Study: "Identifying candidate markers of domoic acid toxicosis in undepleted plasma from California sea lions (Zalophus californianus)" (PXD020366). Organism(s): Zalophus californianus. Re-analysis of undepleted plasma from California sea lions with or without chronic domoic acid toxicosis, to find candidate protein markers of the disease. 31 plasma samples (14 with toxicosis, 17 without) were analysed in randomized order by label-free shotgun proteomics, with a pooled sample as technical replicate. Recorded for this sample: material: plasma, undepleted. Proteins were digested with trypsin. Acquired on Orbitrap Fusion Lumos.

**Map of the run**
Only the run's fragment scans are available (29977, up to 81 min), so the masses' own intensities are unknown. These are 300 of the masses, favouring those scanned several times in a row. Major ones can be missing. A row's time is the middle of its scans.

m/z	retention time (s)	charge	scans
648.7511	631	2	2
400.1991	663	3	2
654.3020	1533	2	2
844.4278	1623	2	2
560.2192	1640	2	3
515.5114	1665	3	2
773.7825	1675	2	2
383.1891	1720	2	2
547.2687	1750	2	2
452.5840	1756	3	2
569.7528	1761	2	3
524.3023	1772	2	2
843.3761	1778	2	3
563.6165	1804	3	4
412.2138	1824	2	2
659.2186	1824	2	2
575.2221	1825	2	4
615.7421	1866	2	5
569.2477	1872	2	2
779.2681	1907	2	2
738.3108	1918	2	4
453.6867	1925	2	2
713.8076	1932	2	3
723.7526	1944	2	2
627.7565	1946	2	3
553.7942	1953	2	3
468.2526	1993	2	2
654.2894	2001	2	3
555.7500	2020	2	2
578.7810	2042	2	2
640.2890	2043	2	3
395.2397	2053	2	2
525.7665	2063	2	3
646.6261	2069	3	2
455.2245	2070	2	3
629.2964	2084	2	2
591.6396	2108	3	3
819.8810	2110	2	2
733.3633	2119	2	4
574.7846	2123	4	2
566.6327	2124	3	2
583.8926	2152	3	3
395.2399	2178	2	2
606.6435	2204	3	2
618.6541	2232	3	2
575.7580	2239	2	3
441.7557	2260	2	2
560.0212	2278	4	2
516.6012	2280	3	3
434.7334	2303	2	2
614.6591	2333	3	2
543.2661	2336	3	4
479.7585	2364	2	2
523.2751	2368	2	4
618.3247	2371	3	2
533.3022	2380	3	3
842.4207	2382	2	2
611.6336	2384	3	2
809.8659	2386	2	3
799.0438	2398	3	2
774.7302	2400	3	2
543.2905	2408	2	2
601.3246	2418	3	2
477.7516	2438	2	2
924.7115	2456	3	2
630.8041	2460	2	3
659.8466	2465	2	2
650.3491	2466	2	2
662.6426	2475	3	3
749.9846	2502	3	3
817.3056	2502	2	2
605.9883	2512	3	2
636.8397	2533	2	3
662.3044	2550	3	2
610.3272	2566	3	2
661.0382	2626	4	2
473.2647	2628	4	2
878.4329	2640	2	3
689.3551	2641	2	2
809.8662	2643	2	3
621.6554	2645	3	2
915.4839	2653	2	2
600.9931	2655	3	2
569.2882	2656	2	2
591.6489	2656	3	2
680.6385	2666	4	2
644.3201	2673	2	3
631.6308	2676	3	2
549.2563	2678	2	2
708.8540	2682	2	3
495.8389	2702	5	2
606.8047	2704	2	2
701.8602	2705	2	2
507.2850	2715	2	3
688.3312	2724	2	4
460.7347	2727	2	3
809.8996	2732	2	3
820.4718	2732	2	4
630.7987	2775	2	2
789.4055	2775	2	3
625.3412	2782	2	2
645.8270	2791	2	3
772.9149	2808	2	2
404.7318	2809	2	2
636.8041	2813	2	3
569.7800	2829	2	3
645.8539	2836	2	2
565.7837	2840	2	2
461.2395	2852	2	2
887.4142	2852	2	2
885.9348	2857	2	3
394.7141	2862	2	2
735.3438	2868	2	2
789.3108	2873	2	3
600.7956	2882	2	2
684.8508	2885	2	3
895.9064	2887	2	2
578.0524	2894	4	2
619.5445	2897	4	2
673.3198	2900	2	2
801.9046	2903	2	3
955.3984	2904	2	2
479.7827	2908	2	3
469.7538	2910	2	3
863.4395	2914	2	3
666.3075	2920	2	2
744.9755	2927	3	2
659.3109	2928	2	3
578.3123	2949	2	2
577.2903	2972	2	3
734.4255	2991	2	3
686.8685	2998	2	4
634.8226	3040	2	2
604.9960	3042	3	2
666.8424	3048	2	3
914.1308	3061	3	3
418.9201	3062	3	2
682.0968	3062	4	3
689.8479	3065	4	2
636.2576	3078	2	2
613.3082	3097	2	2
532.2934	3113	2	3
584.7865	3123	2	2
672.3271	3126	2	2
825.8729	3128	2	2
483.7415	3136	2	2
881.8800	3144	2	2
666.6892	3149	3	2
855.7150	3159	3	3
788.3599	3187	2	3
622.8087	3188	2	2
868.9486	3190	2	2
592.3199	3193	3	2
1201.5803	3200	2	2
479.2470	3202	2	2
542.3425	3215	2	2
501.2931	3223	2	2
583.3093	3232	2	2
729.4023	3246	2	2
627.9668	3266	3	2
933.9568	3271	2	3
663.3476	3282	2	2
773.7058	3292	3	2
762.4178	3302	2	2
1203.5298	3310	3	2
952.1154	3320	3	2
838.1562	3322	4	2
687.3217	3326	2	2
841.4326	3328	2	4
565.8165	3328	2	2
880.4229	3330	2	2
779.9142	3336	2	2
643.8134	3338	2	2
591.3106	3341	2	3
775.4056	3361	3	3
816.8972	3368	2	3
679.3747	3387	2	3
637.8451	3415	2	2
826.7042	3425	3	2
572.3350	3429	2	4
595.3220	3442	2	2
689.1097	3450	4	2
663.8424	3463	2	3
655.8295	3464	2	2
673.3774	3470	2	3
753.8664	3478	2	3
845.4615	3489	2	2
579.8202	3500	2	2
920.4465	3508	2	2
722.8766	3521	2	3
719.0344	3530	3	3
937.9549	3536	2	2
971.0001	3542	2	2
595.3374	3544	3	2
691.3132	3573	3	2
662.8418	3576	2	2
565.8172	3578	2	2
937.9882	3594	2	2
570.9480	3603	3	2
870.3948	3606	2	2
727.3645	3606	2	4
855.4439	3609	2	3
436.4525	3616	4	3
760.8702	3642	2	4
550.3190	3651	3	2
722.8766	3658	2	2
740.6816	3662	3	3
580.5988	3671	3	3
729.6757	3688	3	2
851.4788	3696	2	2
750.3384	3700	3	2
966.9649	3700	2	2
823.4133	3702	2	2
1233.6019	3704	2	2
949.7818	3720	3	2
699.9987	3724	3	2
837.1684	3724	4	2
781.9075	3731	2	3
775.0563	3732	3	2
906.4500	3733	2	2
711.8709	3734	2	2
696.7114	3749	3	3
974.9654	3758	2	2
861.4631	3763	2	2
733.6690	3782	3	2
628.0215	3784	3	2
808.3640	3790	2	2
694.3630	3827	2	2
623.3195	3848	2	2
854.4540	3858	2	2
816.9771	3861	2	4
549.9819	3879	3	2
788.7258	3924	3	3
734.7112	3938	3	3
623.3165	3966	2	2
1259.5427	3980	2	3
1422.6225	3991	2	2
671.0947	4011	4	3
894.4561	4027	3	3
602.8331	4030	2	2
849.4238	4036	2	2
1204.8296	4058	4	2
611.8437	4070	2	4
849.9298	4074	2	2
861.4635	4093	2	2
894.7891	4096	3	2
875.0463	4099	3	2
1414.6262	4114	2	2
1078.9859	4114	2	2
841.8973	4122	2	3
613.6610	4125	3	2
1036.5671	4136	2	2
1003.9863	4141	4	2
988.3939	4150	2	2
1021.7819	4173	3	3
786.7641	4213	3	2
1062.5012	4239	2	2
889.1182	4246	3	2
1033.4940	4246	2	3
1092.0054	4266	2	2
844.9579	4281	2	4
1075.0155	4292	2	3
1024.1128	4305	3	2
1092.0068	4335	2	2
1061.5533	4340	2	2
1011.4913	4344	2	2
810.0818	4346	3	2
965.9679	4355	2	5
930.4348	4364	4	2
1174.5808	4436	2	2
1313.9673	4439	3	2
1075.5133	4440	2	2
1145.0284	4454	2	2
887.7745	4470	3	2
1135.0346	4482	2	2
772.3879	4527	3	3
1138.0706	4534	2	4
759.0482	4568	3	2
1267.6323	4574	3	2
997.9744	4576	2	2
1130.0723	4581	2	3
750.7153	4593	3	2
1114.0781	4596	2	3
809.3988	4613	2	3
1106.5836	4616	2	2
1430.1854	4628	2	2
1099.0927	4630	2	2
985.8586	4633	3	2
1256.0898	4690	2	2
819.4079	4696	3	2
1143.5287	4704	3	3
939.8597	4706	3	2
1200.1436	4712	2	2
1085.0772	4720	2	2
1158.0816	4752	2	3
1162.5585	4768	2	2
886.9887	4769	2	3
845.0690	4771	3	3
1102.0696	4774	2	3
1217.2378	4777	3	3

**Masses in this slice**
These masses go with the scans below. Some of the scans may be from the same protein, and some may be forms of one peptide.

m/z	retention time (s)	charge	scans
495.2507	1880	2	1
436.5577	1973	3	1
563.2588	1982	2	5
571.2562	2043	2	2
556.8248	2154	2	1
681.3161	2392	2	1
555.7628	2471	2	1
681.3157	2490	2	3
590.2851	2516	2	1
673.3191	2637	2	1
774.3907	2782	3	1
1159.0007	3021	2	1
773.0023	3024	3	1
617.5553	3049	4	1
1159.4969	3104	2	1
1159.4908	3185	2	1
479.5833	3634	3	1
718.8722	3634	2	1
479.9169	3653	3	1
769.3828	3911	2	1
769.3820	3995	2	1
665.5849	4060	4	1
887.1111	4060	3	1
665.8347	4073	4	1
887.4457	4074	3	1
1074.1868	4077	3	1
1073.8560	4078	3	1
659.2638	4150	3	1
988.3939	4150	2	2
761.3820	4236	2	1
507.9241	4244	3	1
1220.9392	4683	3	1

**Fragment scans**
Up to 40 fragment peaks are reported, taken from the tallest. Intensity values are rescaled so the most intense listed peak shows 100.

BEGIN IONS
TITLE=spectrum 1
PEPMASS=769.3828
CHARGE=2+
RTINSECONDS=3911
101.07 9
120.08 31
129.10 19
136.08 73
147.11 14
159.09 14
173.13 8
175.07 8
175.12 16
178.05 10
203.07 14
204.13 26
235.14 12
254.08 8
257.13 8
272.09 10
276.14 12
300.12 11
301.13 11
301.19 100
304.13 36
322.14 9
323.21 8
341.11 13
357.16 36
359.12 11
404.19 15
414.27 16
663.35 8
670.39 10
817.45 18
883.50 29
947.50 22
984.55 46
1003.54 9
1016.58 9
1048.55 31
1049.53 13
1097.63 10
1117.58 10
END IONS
Peak labels: 175.07 = a2 | 175.12 = y1 | 203.07 = b2 | 272.09 = b3-18 | 359.12 = b4-18 | 663.35 = y5 | 883.50 = y8-64 | 947.50 = y8 | 984.55 = y9-64 | 1048.55 = y9 | 1097.63 = y10-64
Putative peptide: DSSSLTGNIM(+15.99)ELVR (0.90)

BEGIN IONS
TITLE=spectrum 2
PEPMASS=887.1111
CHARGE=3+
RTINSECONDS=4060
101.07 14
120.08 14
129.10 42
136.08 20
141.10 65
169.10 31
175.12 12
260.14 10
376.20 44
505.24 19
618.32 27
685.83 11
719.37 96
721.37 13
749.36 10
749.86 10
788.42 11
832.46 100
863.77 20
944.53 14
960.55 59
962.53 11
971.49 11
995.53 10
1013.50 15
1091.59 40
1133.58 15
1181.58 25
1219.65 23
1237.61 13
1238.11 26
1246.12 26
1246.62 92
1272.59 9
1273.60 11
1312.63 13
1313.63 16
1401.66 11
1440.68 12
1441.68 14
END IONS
Peak labels: 101.07 = immonium Q | 141.10 = a2 | 169.10 = b2 | 175.12 = y1 | 260.14 = int(MK) | 376.20 = y4 | 505.24 = y5 | 618.32 = y6 | 719.37 = y7 | 832.46 = y8 | 960.55 = y9 | 1091.59 = y10 | 1181.58 = b10 | 1219.65 = y11 | 1237.61 = y21-17^2+ | 1238.11 = y21-17^2+ M+1 | 1246.12 = y21^2+ | 1312.63 = b11 | 1313.63 = b11 M+1 | 1440.68 = b12 | 1441.68 = b12 M+1
Putative peptide: APPEWRALMEMQQMKITLEGSGR (0.99)

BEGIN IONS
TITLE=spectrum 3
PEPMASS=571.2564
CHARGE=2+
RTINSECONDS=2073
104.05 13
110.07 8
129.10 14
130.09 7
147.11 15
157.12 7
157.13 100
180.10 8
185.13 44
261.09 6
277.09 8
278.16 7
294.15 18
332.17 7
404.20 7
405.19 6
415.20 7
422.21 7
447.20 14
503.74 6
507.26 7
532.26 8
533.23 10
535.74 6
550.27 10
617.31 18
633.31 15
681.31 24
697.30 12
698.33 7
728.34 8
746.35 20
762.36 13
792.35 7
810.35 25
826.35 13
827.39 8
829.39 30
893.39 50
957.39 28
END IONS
Peak labels: 104.05 = immonium M | 129.10 = y1-18 | 130.09 = y1-17 | 147.11 = y1 | 157.13 = a2 | 185.13 = b2 | 261.09 = int(EM) | 277.09 = int(M(+15.99)E) | 294.15 = y2 | 332.17 = b3 | 404.20 = y3-18 | 405.19 = y3-17 | 422.21 = y3 | 503.74 = y8-64^2+ | 532.26 = y4-18 | 533.23 = y4-17 | 535.74 = y8^2+ | 550.27 = y4 | 681.31 = y5 | 746.35 = y6-64 | 792.35 = y6-18 | 810.35 = y6 | 893.39 = y7-64 | 957.39 = y7
Putative peptide: ALM(+15.99)EMQQM(+15.99)K (0.98)

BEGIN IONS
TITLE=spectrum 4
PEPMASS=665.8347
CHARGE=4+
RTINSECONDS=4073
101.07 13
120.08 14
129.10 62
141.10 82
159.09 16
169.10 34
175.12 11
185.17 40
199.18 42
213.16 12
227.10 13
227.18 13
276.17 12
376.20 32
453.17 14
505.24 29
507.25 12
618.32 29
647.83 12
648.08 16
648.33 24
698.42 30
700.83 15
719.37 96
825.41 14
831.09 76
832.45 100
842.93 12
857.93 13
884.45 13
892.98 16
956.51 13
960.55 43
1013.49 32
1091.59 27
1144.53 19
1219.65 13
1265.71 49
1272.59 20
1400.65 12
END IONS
Peak labels: 101.07 = immonium Q | 141.10 = a2 | 159.09 = immonium W | 169.10 = b2 | 175.12 = y1 | 227.10 = int(PE) | 376.20 = y4 | 505.24 = y5 | 618.32 = y6 | 647.83 = y22^4+ | 648.08 = y22^4+ M+1 | 648.33 = y22^4+ M+2 | 719.37 = y7 | 831.09 = y21^3+ | 832.45 = y8 | 960.55 = y9 | 1091.59 = y10 | 1219.65 = y11
Putative peptide: APPEWRALMEMQQMKITLEGSGR at M+1 (0.90)

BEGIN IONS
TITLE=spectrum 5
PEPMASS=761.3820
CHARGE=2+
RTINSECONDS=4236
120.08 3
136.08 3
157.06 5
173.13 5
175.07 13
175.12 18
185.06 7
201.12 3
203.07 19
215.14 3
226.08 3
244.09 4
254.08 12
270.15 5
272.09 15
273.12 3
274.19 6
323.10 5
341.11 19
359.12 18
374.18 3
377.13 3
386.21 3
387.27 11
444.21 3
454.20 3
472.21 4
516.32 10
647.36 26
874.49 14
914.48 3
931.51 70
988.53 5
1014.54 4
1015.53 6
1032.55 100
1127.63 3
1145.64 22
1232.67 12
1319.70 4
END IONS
Against scan 1, this peptide measures about 16.00 Da lighter. Shared peaks include that scan's b2 and y1. Shifted by that mass: scan 1's y5 to 647.36, y8 to 931.51, y9 to 1032.55.
Peak labels: 173.13 = int(SL-28) | 175.07 = a2 | 175.12 = y1 | 185.06 = b2-18 | 201.12 = int(SL) | 203.07 = b2 | 215.14 = int(LT) | 272.09 = b3-18 | 273.12 = int(TGN) | 274.19 = y2 | 359.12 = b4-18 | 374.18 = int(IME) | 377.13 = b4 | 386.21 = int(LTGN) | 387.27 = y3 | 472.21 = b5-18 | 516.32 = y4 | 647.36 = y5 | 874.49 = y7 | 914.48 = y8-17 | 931.51 = y8 | 1014.54 = y9-18 | 1015.53 = y9-17 | 1032.55 = y9 | 1127.63 = y10-18 | 1145.64 = y10 | 1232.67 = y11 | 1319.70 = y12
Putative peptide: DSSSLTGNIMELVR (0.99)

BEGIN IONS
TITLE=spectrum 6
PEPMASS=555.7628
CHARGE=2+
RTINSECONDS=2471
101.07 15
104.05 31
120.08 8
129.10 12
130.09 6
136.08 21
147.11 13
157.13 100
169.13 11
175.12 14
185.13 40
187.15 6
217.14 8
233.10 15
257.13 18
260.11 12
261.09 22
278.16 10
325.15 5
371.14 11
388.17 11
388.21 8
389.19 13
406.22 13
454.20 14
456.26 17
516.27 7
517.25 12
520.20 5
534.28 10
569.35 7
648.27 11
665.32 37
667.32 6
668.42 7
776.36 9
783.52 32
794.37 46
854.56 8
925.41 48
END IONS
Peak labels: 101.07 = immonium Q | 104.05 = immonium M | 129.10 = y1-18 | 130.09 = y1-17 | 147.11 = y1 | 157.13 = a2 | 185.13 = b2 | 233.10 = int(ME-28) | 257.13 = int(QQ) | 260.11 = int(MQ) | 261.09 = int(ME) | 278.16 = y2 | 388.17 = int(MQQ) | 388.21 = y3-18 | 389.19 = y3-17 | 406.22 = y3 | 454.20 = y7-18^2+ | 516.27 = y4-18 | 517.25 = y4-17 | 520.20 = int(MEMQ) | 534.28 = y4 | 665.32 = y5 | 776.36 = y6-18 | 794.37 = y6 | 925.41 = y7
Putative peptide: ALMEMQQMK at M+1 (0.99)

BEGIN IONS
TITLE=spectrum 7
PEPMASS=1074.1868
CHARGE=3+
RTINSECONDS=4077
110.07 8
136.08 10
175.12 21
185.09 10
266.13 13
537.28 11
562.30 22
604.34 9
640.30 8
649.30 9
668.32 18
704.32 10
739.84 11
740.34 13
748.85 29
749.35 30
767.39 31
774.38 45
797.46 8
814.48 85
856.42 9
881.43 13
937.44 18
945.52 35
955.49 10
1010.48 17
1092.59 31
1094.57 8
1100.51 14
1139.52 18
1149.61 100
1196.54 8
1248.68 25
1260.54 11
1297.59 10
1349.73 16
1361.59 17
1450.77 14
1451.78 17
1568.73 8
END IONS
Peak labels: 110.07 = immonium H | 175.12 = y1 | 266.13 = b2 | 537.28 = b5 | 604.34 = y5 | 649.30 = b12^2+ | 668.32 = b6 | 767.39 = b7 | 797.46 = y7-17 | 814.48 = y7 | 881.43 = b8 | 945.52 = y8 | 1010.48 = b9 | 1092.59 = y9 | 1139.52 = b10 | 1149.61 = y10 | 1196.54 = b11 | 1248.68 = y11 | 1297.59 = b12 | 1349.73 = y12 | 1450.77 = y13 | 1451.78 = y13 M+1
Putative peptide: HQGTIMVNEEGTQ(+0.98)AAAMTTVGFMPLTTQVR (0.45); HQGTIMVNEEGTQAAAMTTVGFMPLTTQVR at M+1 (0.45)
Either deamidation, or the instrument picked a heavier isotope.

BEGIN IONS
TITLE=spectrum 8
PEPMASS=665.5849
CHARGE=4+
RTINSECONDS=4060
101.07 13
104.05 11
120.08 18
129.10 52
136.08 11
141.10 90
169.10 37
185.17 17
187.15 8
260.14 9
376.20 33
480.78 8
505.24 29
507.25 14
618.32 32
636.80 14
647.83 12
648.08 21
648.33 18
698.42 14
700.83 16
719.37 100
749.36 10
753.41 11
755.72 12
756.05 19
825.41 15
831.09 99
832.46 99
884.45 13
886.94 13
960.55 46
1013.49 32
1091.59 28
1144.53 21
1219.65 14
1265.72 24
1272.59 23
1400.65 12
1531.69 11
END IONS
Same neutral mass as scan 2, at another charge and at about the same time. The peaks in common include scan 2's y4, y5, y6, y7, y8, y9, y10 and y11.
Peak labels: 101.07 = immonium Q | 104.05 = immonium M | 141.10 = a2 | 169.10 = b2 | 260.14 = int(MK) | 376.20 = y4 | 480.78 = y9^2+ | 505.24 = y5 | 618.32 = y6 | 647.83 = y22^4+ | 648.08 = y22^4+ M+1 | 648.33 = y22^4+ M+2 | 719.37 = y7 | 753.41 = int(PEWRAL) | 755.72 = y19^3+ | 756.05 = y19^3+ M+1 | 831.09 = y21^3+ | 832.46 = y8 | 960.55 = y9 | 1091.59 = y10 | 1219.65 = y11
Putative peptide: APPEWRALMEMQQMKITLEGSGR (0.90)

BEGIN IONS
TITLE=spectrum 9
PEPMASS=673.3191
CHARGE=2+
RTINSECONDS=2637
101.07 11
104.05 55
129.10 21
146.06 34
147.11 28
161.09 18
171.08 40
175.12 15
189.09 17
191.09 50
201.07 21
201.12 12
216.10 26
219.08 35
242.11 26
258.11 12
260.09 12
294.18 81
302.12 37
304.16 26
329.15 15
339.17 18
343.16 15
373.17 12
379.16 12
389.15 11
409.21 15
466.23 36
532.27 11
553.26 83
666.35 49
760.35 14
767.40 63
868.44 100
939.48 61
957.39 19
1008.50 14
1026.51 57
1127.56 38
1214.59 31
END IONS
Peak labels: 104.05 = immonium M | 129.10 = y1-18 | 147.11 = y1 | 161.09 = int(ST-28) | 171.08 = int(ST-18) | 189.09 = int(ST) | 191.09 = a2 | 201.07 = b2-18 | 201.12 = int(LS) | 219.08 = b2 | 260.09 = int(SGD) | 294.18 = y2 | 302.12 = b3-18 | 373.17 = int(LSGD) | 389.15 = b4-18 | 409.21 = y3 | 466.23 = y4 | 553.26 = y5 | 666.35 = y6 | 767.40 = y7 | 868.44 = y8 | 939.48 = y9 | 1008.50 = y10-18 | 1026.51 = y10 | 1127.56 = y11 | 1214.59 = y12
Putative peptide: MSTSATTLSGDFK (0.99)

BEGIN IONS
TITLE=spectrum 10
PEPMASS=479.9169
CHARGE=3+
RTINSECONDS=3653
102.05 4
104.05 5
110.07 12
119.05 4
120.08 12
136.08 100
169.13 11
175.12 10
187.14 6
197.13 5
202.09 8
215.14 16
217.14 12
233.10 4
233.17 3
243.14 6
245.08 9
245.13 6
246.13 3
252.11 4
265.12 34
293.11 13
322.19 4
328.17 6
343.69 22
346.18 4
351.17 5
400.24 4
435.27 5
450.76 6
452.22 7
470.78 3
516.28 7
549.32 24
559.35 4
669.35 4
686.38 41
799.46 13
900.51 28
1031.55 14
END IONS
Peak labels: 102.05 = immonium E | 104.05 = immonium M | 110.07 = immonium H | 120.08 = immonium F | 136.08 = immonium Y | 175.12 = y1 | 187.14 = int(TI-28) | 197.13 = int(TI-18) | 215.14 = int(TI) | 217.14 = int(IM-28) | 233.10 = int(MT) | 243.14 = int(EI) | 245.13 = int(IM) | 252.11 = int(HN) | 265.12 = a2 | 293.11 = b2 | 322.19 = y2 | 328.17 = int(IMT-18) | 343.69 = y5^2+ | 346.18 = int(IMT) | 400.24 = y6^2+ | 435.27 = y3 | 450.76 = y7^2+ | 516.28 = y8^2+ | 549.32 = y4 | 669.35 = y5-17 | 686.38 = y5 | 799.46 = y6 | 900.51 = y7 | 1031.55 = y8
Putative peptide: YEIMTIHNLFR at M+1 (0.99)

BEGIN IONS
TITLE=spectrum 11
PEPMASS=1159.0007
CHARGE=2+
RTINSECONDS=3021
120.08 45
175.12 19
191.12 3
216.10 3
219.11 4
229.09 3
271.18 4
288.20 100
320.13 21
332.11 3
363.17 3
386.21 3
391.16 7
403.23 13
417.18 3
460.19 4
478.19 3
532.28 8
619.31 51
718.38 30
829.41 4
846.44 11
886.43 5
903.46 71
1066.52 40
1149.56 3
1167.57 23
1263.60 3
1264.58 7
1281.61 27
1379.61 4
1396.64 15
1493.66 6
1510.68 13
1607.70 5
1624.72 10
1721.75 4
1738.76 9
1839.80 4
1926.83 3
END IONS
Peak labels: 120.08 = immonium F | 175.12 = y1 | 191.12 = int(FA-28) | 216.10 = int(TN) | 219.11 = int(FA) | 229.09 = int(NN) | 271.18 = y2-17 | 288.20 = y2 | 320.13 = b3 | 332.11 = int(SED) | 363.17 = a4 | 386.21 = y3-17 | 391.16 = b4 | 403.23 = y3 | 460.19 = b5-18 | 478.19 = b5 | 532.28 = y4 | 619.31 = y5 | 718.38 = y6 | 829.41 = y7-17 | 846.44 = y7 | 886.43 = y8-17 | 903.46 = y8 | 1066.52 = y9 | 1149.56 = y10-18 | 1167.57 = y10 | 1263.60 = y11-18 | 1264.58 = y11-17 | 1281.61 = y11 | 1379.61 = y12-17 | 1396.64 = y12 | 1493.66 = y13-17 | 1510.68 = y13 | 1607.70 = y14-17 | 1624.72 = y14 | 1721.75 = y15-17 | 1738.76 = y15 | 1839.80 = y16
Putative peptide: GDFASTNNNDNTYGQVSEDLR (0.99)

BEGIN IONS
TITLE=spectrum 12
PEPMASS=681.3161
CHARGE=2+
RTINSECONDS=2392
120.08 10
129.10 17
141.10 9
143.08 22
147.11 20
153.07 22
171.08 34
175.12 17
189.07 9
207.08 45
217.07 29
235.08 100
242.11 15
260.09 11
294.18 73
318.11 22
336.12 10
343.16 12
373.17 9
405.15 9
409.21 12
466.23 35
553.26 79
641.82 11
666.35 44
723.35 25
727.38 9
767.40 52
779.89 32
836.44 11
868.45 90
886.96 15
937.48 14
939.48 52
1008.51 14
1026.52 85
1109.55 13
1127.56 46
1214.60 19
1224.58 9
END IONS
Compared with scan 9, this peptide measures about 15.99 Da heavier. Recurring here: that scan's y5, y6, y7, y8, y9, y10, y11 and y12. Shifted by that mass: scan 9's b2 to 235.08.
Peak labels: 120.08 = immonium F | 129.10 = y1-18 | 147.11 = y1 | 171.08 = b2-64 | 207.08 = a2 | 217.07 = b2-18 | 235.08 = b2 | 260.09 = int(SGD) | 294.18 = y2 | 318.11 = b3-18 | 336.12 = b3 | 373.17 = int(LSGD) | 405.15 = b4-18 | 409.21 = y3 | 466.23 = y4 | 553.26 = y5 | 666.35 = y6 | 767.40 = y7 | 868.45 = y8 | 939.48 = y9 | 1008.51 = y10-18 | 1026.52 = y10 | 1109.55 = y11-18 | 1127.56 = y11 | 1214.60 = y12
Putative peptide: M(+15.99)STSATTLSGDFK (0.99)

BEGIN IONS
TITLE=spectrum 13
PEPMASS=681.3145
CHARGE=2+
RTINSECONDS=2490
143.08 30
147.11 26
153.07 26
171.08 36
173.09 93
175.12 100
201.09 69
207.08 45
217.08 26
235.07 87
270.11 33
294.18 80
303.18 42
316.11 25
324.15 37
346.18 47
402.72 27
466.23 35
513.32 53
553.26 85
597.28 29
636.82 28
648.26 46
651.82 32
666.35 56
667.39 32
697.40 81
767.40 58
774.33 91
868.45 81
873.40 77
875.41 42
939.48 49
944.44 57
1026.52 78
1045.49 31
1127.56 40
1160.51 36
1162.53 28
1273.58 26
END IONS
Same precursor as scan 12, but 2 min later. Shared peaks include scan 12's y4, y5, y6, y7, y8, y9, y10 and y11.
Peak labels: 147.11 = y1 | 171.08 = b2-64 | 207.08 = a2 | 235.07 = b2 | 294.18 = y2 | 466.23 = y4 | 553.26 = y5 | 666.35 = y6 | 767.40 = y7 | 868.45 = y8 | 939.48 = y9 | 1026.52 = y10 | 1127.56 = y11
Putative peptide: M(+15.99)STSATTLSGDFK (0.99)

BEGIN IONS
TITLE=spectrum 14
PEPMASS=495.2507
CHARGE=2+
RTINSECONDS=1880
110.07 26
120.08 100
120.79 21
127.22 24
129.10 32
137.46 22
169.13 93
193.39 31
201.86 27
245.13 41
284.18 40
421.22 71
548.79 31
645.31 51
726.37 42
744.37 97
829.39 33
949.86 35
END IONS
Peak labels: 110.07 = immonium H | 120.08 = immonium F | 129.10 = y1-18 | 245.13 = b2 | 284.18 = y2 | 421.22 = y7^2+ | 645.31 = y5 | 726.37 = y6-18 | 744.37 = y6
Putative peptide: FPVEMTHK at M+1 (0.99)

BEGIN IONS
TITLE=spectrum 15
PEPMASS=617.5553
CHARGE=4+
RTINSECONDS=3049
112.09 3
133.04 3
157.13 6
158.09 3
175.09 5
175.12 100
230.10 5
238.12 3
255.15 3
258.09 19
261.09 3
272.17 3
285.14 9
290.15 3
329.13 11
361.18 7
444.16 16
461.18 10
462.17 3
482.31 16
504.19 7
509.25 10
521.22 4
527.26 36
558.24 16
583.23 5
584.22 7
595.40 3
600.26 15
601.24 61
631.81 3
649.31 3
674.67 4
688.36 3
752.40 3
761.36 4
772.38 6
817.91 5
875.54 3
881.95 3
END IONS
Peak labels: 112.09 = immonium R-17 | 157.13 = a2 | 158.09 = y1-17 | 175.12 = y1 | 558.24 = b5-18 | 631.81 = y12^2+ | 674.67 = y18^3+ | 688.36 = y13^2+ | 752.40 = y14^2+ | 761.36 = y20^3+ | 817.91 = y15^2+ | 881.95 = y16^2+
Putative peptide: ALMEMQQMKITLEGSGRDGNTR at M+1 (0.90)

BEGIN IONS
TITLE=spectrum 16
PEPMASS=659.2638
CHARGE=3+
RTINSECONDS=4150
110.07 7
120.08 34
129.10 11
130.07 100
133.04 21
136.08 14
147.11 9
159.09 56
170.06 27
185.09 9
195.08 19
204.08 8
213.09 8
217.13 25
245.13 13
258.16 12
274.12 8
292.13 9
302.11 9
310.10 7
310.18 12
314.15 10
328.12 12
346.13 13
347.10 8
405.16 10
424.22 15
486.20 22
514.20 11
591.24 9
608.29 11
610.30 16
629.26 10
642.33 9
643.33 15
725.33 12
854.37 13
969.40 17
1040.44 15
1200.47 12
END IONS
Peak labels: 120.08 = immonium F | 129.10 = y1-18 | 133.04 = immonium C(cam) | 136.08 = immonium Y | 147.11 = y1 | 159.09 = immonium W | 213.09 = b2-18 | 217.13 = int(PF-28) | 245.13 = int(PF) | 274.12 = int(DW-28) | 302.11 = int(DW) | 310.18 = y2 | 328.12 = b3-18 | 346.13 = b3 | 347.10 = int(C(+57.02)AD) | 405.16 = int(PFC(+57.02)) | 424.22 = y3 | 514.20 = b4-18 | 610.30 = y4 | 629.26 = b5 | 725.33 = y5 | 854.37 = y6 | 969.40 = y7 | 1040.44 = y8 | 1200.47 = y9
Putative peptide: ETDWPFC(+57.02)ADEDWNYK (0.99)

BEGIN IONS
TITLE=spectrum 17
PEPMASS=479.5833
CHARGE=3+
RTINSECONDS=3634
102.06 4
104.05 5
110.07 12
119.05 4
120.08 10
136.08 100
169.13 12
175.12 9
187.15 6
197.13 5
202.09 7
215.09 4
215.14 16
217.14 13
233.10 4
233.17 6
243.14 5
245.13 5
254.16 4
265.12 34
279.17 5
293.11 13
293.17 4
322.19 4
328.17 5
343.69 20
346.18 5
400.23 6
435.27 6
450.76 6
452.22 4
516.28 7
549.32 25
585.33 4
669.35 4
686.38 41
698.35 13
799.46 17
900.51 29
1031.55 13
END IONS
Peak labels: 102.06 = immonium E | 104.05 = immonium M | 110.07 = immonium H | 120.08 = immonium F | 136.08 = immonium Y | 175.12 = y1 | 187.15 = int(TI-28) | 197.13 = int(TI-18) | 215.09 = int(MT-18) | 215.14 = int(TI) | 217.14 = int(IM-28) | 233.10 = int(MT) | 243.14 = int(EI) | 245.13 = int(IM) | 265.12 = a2 | 293.11 = b2 | 322.19 = y2 | 328.17 = int(IMT-18) | 343.69 = y5^2+ | 346.18 = int(IMT) | 400.23 = y6^2+ | 435.27 = y3 | 450.76 = y7^2+ | 516.28 = y8^2+ | 549.32 = y4 | 669.35 = y5-17 | 686.38 = y5 | 799.46 = y6 | 900.51 = y7 | 1031.55 = y8
Putative peptide: YEIMTIHNLFR (0.99)

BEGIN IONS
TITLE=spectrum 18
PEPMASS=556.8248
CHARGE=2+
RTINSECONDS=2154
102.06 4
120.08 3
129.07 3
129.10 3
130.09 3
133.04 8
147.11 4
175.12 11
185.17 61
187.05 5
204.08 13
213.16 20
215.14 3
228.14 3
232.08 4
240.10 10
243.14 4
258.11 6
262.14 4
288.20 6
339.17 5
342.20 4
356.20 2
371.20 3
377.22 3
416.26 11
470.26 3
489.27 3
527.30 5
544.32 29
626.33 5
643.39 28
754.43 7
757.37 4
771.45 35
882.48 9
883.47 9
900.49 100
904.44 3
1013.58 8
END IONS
Peak labels: 102.06 = immonium E | 175.12 = y1 | 185.17 = a2 | 213.16 = b2 | 215.14 = int(IE-28) | 228.14 = int(QV) | 240.10 = int(EQ-18) | 243.14 = int(IE) | 258.11 = int(EQ) | 288.20 = y2 | 342.20 = b3 | 356.20 = int(QVQ) | 371.20 = int(IEQ) | 416.26 = y3 | 470.26 = b4 | 527.30 = y4-17 | 544.32 = y4 | 643.39 = y5 | 754.43 = y6-17 | 771.45 = y6 | 882.48 = y7-18 | 883.47 = y7-17 | 900.49 = y7 | 1013.58 = y8
Putative peptide: VIEQVQQIR (0.99)

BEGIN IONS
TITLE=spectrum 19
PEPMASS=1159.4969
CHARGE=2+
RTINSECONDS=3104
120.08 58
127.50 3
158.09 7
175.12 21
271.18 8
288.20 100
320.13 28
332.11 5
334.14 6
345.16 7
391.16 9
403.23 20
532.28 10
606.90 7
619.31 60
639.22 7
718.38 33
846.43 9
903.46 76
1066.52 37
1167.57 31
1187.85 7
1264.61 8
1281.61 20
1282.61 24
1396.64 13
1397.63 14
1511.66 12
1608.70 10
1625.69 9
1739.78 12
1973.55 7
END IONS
Compared with scan 11, this peptide measures about 0.99 Da heavier. The peaks in common include scan 11's y5, y6, y7, y8, y9, y10, y11 and y12. Moved by the same mass: scan 11's y13 to 1511.66, y14 to 1625.69, y15 to 1739.78.
Peak labels: 120.08 = immonium F | 158.09 = y1-17 | 175.12 = y1 | 271.18 = y2-17 | 288.20 = y2 | 320.13 = b3 | 332.11 = int(SED) | 334.14 = int(DFA) | 391.16 = b4 | 403.23 = y3 | 532.28 = y4 | 619.31 = y5 | 718.38 = y6 | 846.43 = y7 | 903.46 = y8 | 1066.52 = y9 | 1167.57 = y10 | 1281.61 = y11 | 1282.61 = y11 M+1 | 1396.64 = y12 | 1397.63 = y12 M+1 | 1511.66 = y13 | 1608.70 = y14-17 | 1625.69 = y14 | 1739.78 = y15
Putative peptide: GDFASTNNN(+0.98)DNTYGQVSEDLR (0.80); GDFASTNNNDN(+0.98)TYGQVSEDLR (0.10)
These differ only in where the modification sits.

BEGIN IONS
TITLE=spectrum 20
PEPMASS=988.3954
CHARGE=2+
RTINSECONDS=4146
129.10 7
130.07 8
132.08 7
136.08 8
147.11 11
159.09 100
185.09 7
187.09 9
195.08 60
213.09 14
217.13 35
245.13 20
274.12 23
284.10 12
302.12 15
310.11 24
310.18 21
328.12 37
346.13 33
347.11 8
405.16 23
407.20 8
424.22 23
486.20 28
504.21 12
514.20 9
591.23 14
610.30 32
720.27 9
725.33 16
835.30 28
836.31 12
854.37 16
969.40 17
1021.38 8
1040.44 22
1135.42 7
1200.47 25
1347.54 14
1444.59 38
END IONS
The same neutral mass as scan 16, in a different charge state and at about the same time. The peaks in common include that scan's y2, y3, y4, y5, y6, y7, y8 and y9.
Peak labels: 129.10 = y1-18 | 136.08 = immonium Y | 147.11 = y1 | 159.09 = immonium W | 213.09 = b2-18 | 217.13 = int(PF-28) | 245.13 = int(PF) | 274.12 = int(DW-28) | 302.12 = int(DW) | 310.18 = y2 | 328.12 = b3-18 | 346.13 = b3 | 347.11 = int(C(+57.02)AD) | 405.16 = int(PFC(+57.02)) | 407.20 = y3-17 | 424.22 = y3 | 514.20 = b4-18 | 591.23 = int(PFC(+57.02)AD) | 610.30 = y4 | 720.27 = int(PFC(+57.02)ADE) | 725.33 = y5 | 854.37 = y6 | 969.40 = y7 | 1040.44 = y8 | 1200.47 = y9 | 1347.54 = y10 | 1444.59 = y11
Putative peptide: ETDWPFC(+57.02)ADEDWNYK (0.99)

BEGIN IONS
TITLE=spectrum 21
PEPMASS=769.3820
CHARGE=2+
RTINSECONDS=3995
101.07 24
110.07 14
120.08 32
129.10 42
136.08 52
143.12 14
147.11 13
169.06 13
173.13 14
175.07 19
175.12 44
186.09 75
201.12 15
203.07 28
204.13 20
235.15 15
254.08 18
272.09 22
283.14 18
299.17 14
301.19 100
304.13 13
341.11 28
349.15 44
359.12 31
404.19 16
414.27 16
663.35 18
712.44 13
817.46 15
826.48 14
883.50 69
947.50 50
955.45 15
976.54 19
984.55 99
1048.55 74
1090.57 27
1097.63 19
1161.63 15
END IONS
Same precursor as scan 1. The peaks in common include scan 1's b2, y1, y5, y8 and y9.
Peak labels: 175.07 = a2 | 175.12 = y1 | 203.07 = b2 | 272.09 = b3-18 | 359.12 = b4-18 | 663.35 = y5 | 712.44 = y6-64 | 826.48 = y7-64 | 883.50 = y8-64 | 947.50 = y8 | 984.55 = y9-64 | 1048.55 = y9 | 1097.63 = y10-64 | 1161.63 = y10
Putative peptide: DSSSLTGNIM(+15.99)ELVR (0.90)

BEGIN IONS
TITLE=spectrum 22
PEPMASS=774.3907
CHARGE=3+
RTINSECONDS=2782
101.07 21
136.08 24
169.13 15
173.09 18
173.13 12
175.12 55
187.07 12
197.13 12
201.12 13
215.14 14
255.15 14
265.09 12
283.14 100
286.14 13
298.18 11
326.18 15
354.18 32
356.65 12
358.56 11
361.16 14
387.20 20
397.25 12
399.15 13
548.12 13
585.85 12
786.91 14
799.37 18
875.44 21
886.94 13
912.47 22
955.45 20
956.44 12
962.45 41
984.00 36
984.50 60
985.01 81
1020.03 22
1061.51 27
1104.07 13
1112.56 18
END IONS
Peak labels: none
Putative peptide: no reliable match

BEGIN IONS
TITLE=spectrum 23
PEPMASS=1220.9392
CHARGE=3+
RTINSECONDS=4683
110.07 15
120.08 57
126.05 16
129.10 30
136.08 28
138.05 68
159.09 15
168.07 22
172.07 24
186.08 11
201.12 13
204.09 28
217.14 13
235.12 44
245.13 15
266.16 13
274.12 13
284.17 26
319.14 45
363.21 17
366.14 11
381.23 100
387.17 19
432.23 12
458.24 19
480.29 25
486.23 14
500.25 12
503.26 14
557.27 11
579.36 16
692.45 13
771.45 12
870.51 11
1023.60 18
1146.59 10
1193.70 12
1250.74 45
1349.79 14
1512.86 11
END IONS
Peak labels: 110.07 = immonium H | 120.08 = immonium F | 129.10 = y1-18 | 136.08 = immonium Y | 172.07 = b2 | 201.12 = int(IS) | 217.14 = int(LM-28) | 235.12 = int(PH) | 245.13 = int(LM) | 266.16 = y2-18 | 284.17 = y2 | 319.14 = b3 | 363.21 = y3-18 | 381.23 = y3 | 432.23 = b4 | 480.29 = y4 | 486.23 = b5-17 | 503.26 = b5 | 557.27 = b6-17 | 579.36 = y5 | 692.45 = y6 | 1023.60 = y9 | 1193.70 = y11 | 1250.74 = y12 | 1349.79 = y13 | 1512.86 = y14
Putative peptide: GNFLAANDQELDC(+57.02)DVLMLEYVGGISMLIVVPHK (0.90)

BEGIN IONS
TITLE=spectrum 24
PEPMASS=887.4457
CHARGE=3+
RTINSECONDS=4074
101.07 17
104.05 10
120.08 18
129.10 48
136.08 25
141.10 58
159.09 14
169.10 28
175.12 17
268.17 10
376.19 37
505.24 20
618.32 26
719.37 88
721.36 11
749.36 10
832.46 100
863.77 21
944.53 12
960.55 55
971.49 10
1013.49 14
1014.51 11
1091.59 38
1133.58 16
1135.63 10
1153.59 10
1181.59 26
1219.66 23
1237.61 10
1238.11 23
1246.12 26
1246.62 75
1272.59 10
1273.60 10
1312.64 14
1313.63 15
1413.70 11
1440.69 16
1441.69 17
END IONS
Peak labels: 101.07 = immonium Q | 104.05 = immonium M | 141.10 = a2 | 159.09 = immonium W | 169.10 = b2 | 175.12 = y1 | 376.19 = y4 | 505.24 = y5 | 618.32 = y6 | 719.37 = y7 | 832.46 = y8 | 960.55 = y9 | 1091.59 = y10 | 1133.58 = b19-18^2+ | 1153.59 = a10 | 1181.59 = b10 | 1219.66 = y11 | 1237.61 = y21-17^2+ | 1238.11 = y21-17^2+ M+1 | 1246.12 = y21^2+ | 1246.62 = y21^2+ M+1 | 1312.64 = b11 | 1313.63 = b11 M+1 | 1440.69 = b12 | 1441.69 = b12 M+1
Putative peptide: APPEWRALMEMQQMKITLEGSGR at M+1 (0.99)

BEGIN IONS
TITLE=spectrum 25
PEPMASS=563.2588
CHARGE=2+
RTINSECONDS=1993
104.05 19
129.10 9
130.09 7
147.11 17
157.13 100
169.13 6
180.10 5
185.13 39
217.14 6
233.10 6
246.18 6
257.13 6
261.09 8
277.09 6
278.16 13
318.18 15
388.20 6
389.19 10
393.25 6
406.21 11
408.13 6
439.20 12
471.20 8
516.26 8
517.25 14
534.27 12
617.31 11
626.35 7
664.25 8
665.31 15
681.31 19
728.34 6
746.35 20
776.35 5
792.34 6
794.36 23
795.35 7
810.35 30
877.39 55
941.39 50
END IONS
Against scan 3, this peptide measures about 16.00 Da lighter. The peaks in common include scan 3's b2 and y1. Moved by the same mass: that scan's y2 to 278.16, y3 to 406.21, y4 to 534.27, y5 to 665.31, y6 to 794.36.
Peak labels: 104.05 = immonium M | 129.10 = y1-18 | 130.09 = y1-17 | 147.11 = y1 | 157.13 = a2 | 185.13 = b2 | 233.10 = int(EM-28) | 257.13 = int(QQ) | 261.09 = int(EM) | 277.09 = int(M(+15.99)E) | 278.16 = y2 | 388.20 = y3-18 | 389.19 = y3-17 | 406.21 = y3 | 408.13 = int(M(+15.99)EM) | 439.20 = y7-64^2+ | 471.20 = y7^2+ | 516.26 = y4-18 | 517.25 = y4-17 | 534.27 = y4 | 665.31 = y5 | 776.35 = y6-18 | 794.36 = y6 | 877.39 = y7-64 | 941.39 = y7
Putative peptide: ALM(+15.99)EMQQMK (0.70); ALMEM(+15.99)QQMK (0.30)
These differ only in where the modification sits.

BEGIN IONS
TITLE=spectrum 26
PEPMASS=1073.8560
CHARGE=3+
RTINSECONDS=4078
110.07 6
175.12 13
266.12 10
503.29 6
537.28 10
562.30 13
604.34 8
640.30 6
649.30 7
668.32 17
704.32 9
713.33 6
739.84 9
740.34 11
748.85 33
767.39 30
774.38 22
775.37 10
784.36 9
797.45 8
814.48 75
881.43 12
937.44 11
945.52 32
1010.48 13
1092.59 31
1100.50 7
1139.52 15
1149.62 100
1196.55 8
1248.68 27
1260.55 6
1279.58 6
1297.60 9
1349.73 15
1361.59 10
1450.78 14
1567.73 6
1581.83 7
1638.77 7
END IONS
Peak labels: 110.07 = immonium H | 175.12 = y1 | 266.12 = b2 | 503.29 = y4 | 537.28 = b5 | 604.34 = y5 | 640.30 = b12-18^2+ | 649.30 = b12^2+ | 668.32 = b6 | 704.32 = b13-18^2+ | 713.33 = b13^2+ | 739.84 = b14-18^2+ | 740.34 = b14-17^2+ | 748.85 = b14^2+ | 767.39 = b7 | 784.36 = b15^2+ | 797.45 = y7-17 | 814.48 = y7 | 881.43 = b8 | 945.52 = y8 | 1010.48 = b9 | 1092.59 = y9 | 1139.52 = b10 | 1149.62 = y10 | 1196.55 = b11 | 1248.68 = y11 | 1279.58 = b12-18 | 1297.60 = b12 | 1349.73 = y12 | 1450.78 = y13 | 1567.73 = b15 | 1581.83 = y14 | 1638.77 = b16
Putative peptide: HQGTIMVNEEGTQAAAMTTVGFMPLTTQVR (0.99)

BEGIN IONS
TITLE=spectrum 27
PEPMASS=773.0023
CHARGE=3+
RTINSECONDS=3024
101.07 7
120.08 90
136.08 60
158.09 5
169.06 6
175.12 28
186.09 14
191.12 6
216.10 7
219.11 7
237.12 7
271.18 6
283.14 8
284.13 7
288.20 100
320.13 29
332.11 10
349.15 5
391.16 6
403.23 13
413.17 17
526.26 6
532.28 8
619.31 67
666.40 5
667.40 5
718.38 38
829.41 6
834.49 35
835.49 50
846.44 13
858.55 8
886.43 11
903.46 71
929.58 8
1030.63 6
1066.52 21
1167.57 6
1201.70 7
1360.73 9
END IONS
The same neutral mass as scan 11, in a different charge state and at about the same time. Shared peaks include that scan's y3, y4, y5, y6, y7, y8, y9 and y10.
Peak labels: 101.07 = immonium Q | 120.08 = immonium F | 136.08 = immonium Y | 158.09 = y1-17 | 175.12 = y1 | 186.09 = int(GQ) | 191.12 = int(FA-28) | 216.10 = int(TN) | 219.11 = int(FA) | 271.18 = y2-17 | 288.20 = y2 | 320.13 = b3 | 332.11 = int(SED) | 349.15 = int(YGQ) | 391.16 = b4 | 403.23 = y3 | 532.28 = y4 | 619.31 = y5 | 718.38 = y6 | 829.41 = y7-17 | 846.44 = y7 | 886.43 = y8-17 | 903.46 = y8 | 1066.52 = y9 | 1167.57 = y10
Putative peptide: GDFASTNNNDNTYGQVSEDLR (0.99)

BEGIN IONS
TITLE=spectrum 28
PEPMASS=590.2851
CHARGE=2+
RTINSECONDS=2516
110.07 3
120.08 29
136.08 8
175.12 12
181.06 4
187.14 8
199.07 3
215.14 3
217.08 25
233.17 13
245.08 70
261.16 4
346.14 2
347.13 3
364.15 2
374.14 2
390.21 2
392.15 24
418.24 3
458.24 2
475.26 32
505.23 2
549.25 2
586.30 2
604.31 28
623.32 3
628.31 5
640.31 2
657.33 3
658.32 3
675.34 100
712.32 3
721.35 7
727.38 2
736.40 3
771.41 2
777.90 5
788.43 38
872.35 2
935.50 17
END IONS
Peak labels: 120.08 = immonium F | 175.12 = y1 | 217.08 = a2 | 233.17 = int(FI-28) | 245.08 = b2 | 261.16 = int(FI) | 364.15 = a3 | 374.14 = b3-18 | 392.15 = b3 | 418.24 = y4 | 458.24 = y5-17 | 475.26 = y5 | 505.23 = b4 | 586.30 = y6-18 | 604.31 = y6 | 657.33 = y7-18 | 658.32 = y7-17 | 675.34 = y7 | 771.41 = y8-17 | 788.43 = y8 | 935.50 = y9
Putative peptide: DEFIAEGGSVR (0.99)

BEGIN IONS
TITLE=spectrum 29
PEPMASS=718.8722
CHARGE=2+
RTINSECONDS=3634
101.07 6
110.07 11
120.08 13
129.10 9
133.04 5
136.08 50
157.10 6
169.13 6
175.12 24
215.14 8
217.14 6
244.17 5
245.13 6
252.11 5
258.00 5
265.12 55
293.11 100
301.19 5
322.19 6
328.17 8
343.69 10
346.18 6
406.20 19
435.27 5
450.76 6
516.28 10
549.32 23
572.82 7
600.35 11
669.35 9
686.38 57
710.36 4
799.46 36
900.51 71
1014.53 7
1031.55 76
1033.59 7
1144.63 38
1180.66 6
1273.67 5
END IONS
The same neutral mass as scan 17, in a different charge state and at about the same time. The peaks in common include scan 17's y4, y5, y5^2+, y6, y7, y7^2+, y8 and y8^2+.
Peak labels: 110.07 = immonium H | 120.08 = immonium F | 136.08 = immonium Y | 175.12 = y1 | 215.14 = int(TI) | 217.14 = int(IM-28) | 245.13 = int(IM) | 252.11 = int(HN) | 265.12 = a2 | 293.11 = b2 | 322.19 = y2 | 328.17 = int(IMT-18) | 343.69 = y5^2+ | 346.18 = int(IMT) | 406.20 = b3 | 435.27 = y3 | 450.76 = y7^2+ | 516.28 = y8^2+ | 549.32 = y4 | 572.82 = y9^2+ | 669.35 = y5-17 | 686.38 = y5 | 710.36 = precursor-17^2+ | 799.46 = y6 | 900.51 = y7 | 1014.53 = y8-17 | 1031.55 = y8 | 1144.63 = y9 | 1273.67 = y10
Putative peptide: YEIMTIHNLFR (0.99)

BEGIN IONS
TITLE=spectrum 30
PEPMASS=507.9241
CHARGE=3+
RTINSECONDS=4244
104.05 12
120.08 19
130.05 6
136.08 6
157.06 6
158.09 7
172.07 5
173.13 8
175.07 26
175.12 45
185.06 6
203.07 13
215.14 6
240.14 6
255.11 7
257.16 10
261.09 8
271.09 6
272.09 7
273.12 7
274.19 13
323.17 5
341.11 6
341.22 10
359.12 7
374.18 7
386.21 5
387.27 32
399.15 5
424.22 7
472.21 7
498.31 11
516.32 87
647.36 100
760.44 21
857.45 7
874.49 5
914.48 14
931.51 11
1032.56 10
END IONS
The same neutral mass as scan 5, at another charge and at about the same time. Shared peaks include scan 5's y1, y2, y3, y4, y5, y7, y8 and y9.
Peak labels: 104.05 = immonium M | 158.09 = y1-17 | 172.07 = int(GN) | 175.07 = a2 | 175.12 = y1 | 185.06 = b2-18 | 203.07 = b2 | 215.14 = int(LT) | 255.11 = int(TGN-18) | 257.16 = y2-17 | 261.09 = int(ME) | 272.09 = b3-18 | 273.12 = int(TGN) | 274.19 = y2 | 359.12 = b4-18 | 374.18 = int(IME) | 386.21 = int(LTGN) | 387.27 = y3 | 472.21 = b5-18 | 498.31 = y4-18 | 516.32 = y4 | 647.36 = y5 | 760.44 = y6 | 857.45 = y7-17 | 874.49 = y7 | 914.48 = y8-17 | 931.51 = y8 | 1032.56 = y9
Putative peptide: DSSSLTGNIMELVR (0.99)

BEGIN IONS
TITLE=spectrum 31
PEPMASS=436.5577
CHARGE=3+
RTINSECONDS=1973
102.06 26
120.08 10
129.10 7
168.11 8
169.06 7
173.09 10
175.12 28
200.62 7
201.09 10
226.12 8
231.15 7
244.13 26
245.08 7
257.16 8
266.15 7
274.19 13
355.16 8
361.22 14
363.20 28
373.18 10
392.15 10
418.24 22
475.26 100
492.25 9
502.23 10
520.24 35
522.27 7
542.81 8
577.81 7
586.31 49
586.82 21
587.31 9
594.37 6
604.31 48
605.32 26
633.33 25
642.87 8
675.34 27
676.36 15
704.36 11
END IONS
Compared with scan 28, this peptide measures about 128.10 Da heavier. Shared peaks include scan 28's y1, y4, y5, y6 and y7. Shifted by that mass: scan 28's b2 to 373.18 (b3 here), b3 to 520.24 (b4 here), b4 to 633.33 (b5 here).
Peak labels: 102.06 = immonium E | 120.08 = immonium F | 173.09 = int(AE-28) | 175.12 = y1 | 200.62 = y4-18^2+ | 201.09 = int(AE) | 226.12 = b2-18 | 244.13 = b2 | 245.08 = int(DE) | 257.16 = y2-17 | 274.19 = y2 | 355.16 = b3-18 | 361.22 = y3 | 373.18 = b3 | 392.15 = int(DEF) | 418.24 = y4 | 475.26 = y5 | 492.25 = a4 | 502.23 = b4-18 | 520.24 = b4 | 604.31 = y6 | 633.33 = b5 | 675.34 = y7 | 704.36 = b6
Putative peptide: KDEFIAEGGSVR (0.99)

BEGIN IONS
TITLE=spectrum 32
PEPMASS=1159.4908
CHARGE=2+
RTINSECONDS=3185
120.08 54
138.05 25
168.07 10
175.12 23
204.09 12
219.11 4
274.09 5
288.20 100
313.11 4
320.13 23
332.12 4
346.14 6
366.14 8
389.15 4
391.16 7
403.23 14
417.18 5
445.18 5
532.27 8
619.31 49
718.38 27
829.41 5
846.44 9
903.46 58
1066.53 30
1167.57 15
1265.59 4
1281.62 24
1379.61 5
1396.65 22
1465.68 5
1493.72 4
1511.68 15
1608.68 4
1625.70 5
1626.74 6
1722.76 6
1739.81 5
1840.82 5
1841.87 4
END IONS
Relative to scan 11, the neutral mass is about 0.98 Da heavier. Shared peaks include scan 11's y5, y6, y7, y8, y9, y10, y11 and y12. Shifted by that mass: scan 11's y13 to 1511.68, y14 to 1625.70, y16 to 1840.82.
Peak labels: 120.08 = immonium F | 175.12 = y1 | 219.11 = int(FA) | 288.20 = y2 | 320.13 = b3 | 391.16 = b4 | 403.23 = y3 | 417.18 = int(STNN) | 532.27 = y4 | 619.31 = y5 | 718.38 = y6 | 829.41 = y7-17 | 846.44 = y7 | 903.46 = y8 | 1066.53 = y9 | 1167.57 = y10 | 1281.62 = y11 | 1379.61 = y12-17 | 1396.65 = y12 | 1511.68 = y13 | 1608.68 = y14-17 | 1625.70 = y14 | 1722.76 = y15-17 | 1840.82 = y16
Putative peptide: GDFASTNNN(+0.98)DNTYGQVSEDLR (0.98)

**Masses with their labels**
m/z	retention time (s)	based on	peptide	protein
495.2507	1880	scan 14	FPVEMTHK at M+1	SERPIND1
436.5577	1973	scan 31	KDEFIAEGGSVR	FGA
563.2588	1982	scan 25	ALM(+15.99)EMQQMK (site uncertain)	FGA
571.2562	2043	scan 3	ALM(+15.99)EMQQM(+15.99)K	FGA
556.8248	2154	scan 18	VIEQVQQIR	FGA
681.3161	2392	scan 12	M(+15.99)STSATTLSGDFK	FGA
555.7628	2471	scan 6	ALMEMQQMK at M+1	FGA
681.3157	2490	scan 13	M(+15.99)STSATTLSGDFK	FGA
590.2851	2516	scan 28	DEFIAEGGSVR	FGA
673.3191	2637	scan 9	MSTSATTLSGDFK	FGA
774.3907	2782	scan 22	unassigned	-
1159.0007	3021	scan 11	GDFASTNNNDNTYGQVSEDLR	FGA
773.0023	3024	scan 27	GDFASTNNNDNTYGQVSEDLR	FGA
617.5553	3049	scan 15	ALMEMQQMKITLEGSGRDGNTR at M+1	FGA
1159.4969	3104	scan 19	GDFASTNNN(+0.98)DNTYGQVSEDLR (site uncertain)	FGA
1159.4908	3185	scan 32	GDFASTNNN(+0.98)DNTYGQVSEDLR	FGA
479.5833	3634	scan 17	YEIMTIHNLFR	SERPIND1
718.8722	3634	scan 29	YEIMTIHNLFR	SERPIND1
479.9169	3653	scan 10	YEIMTIHNLFR at M+1	SERPIND1
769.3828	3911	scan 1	DSSSLTGNIM(+15.99)ELVR	FGA
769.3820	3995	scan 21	DSSSLTGNIM(+15.99)ELVR	FGA
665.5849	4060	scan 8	APPEWRALMEMQQMKITLEGSGR	FGA
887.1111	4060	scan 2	APPEWRALMEMQQMKITLEGSGR	FGA
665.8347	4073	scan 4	APPEWRALMEMQQMKITLEGSGR at M+1	FGA
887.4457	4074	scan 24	APPEWRALMEMQQMKITLEGSGR at M+1	FGA
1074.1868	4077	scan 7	HQGTIMVNEEGTQ(+0.98)AAAMTTVGFMPLTTQVR (uncertain)	SERPIND1
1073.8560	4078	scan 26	HQGTIMVNEEGTQAAAMTTVGFMPLTTQVR	SERPIND1
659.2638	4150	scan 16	ETDWPFC(+57.02)ADEDWNYK	FGA
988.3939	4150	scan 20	ETDWPFC(+57.02)ADEDWNYK	FGA
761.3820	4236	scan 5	DSSSLTGNIMELVR	FGA
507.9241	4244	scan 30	DSSSLTGNIMELVR	FGA
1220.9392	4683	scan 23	GNFLAANDQELDC(+57.02)DVLMLEYVGGISMLIVVPHK	SERPIND1

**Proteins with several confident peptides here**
- Scans 1, 2, 3, 4, 5, 6, 8, 9, 11, 12, 13, 15, 16, 18, 19, 20, 21, 24, 25, 27, 28, 30, 31 and 32: 10 peptides of Fibrinogen alpha chain (FGA, A0A6J2DLB9). These scans cover residues 24-35, 49-63, 101-135, 145-153, 226-238 and 244-271 of its 872 residues.
- Scans 7, 10, 14, 17, 23, 26 and 29: 4 peptides of Heparin cofactor 2 (SERPIND1, A0A6J2BGW6). These scans cover residues 190-200, 300-307, 327-359 and 436-465 of its 496 residues.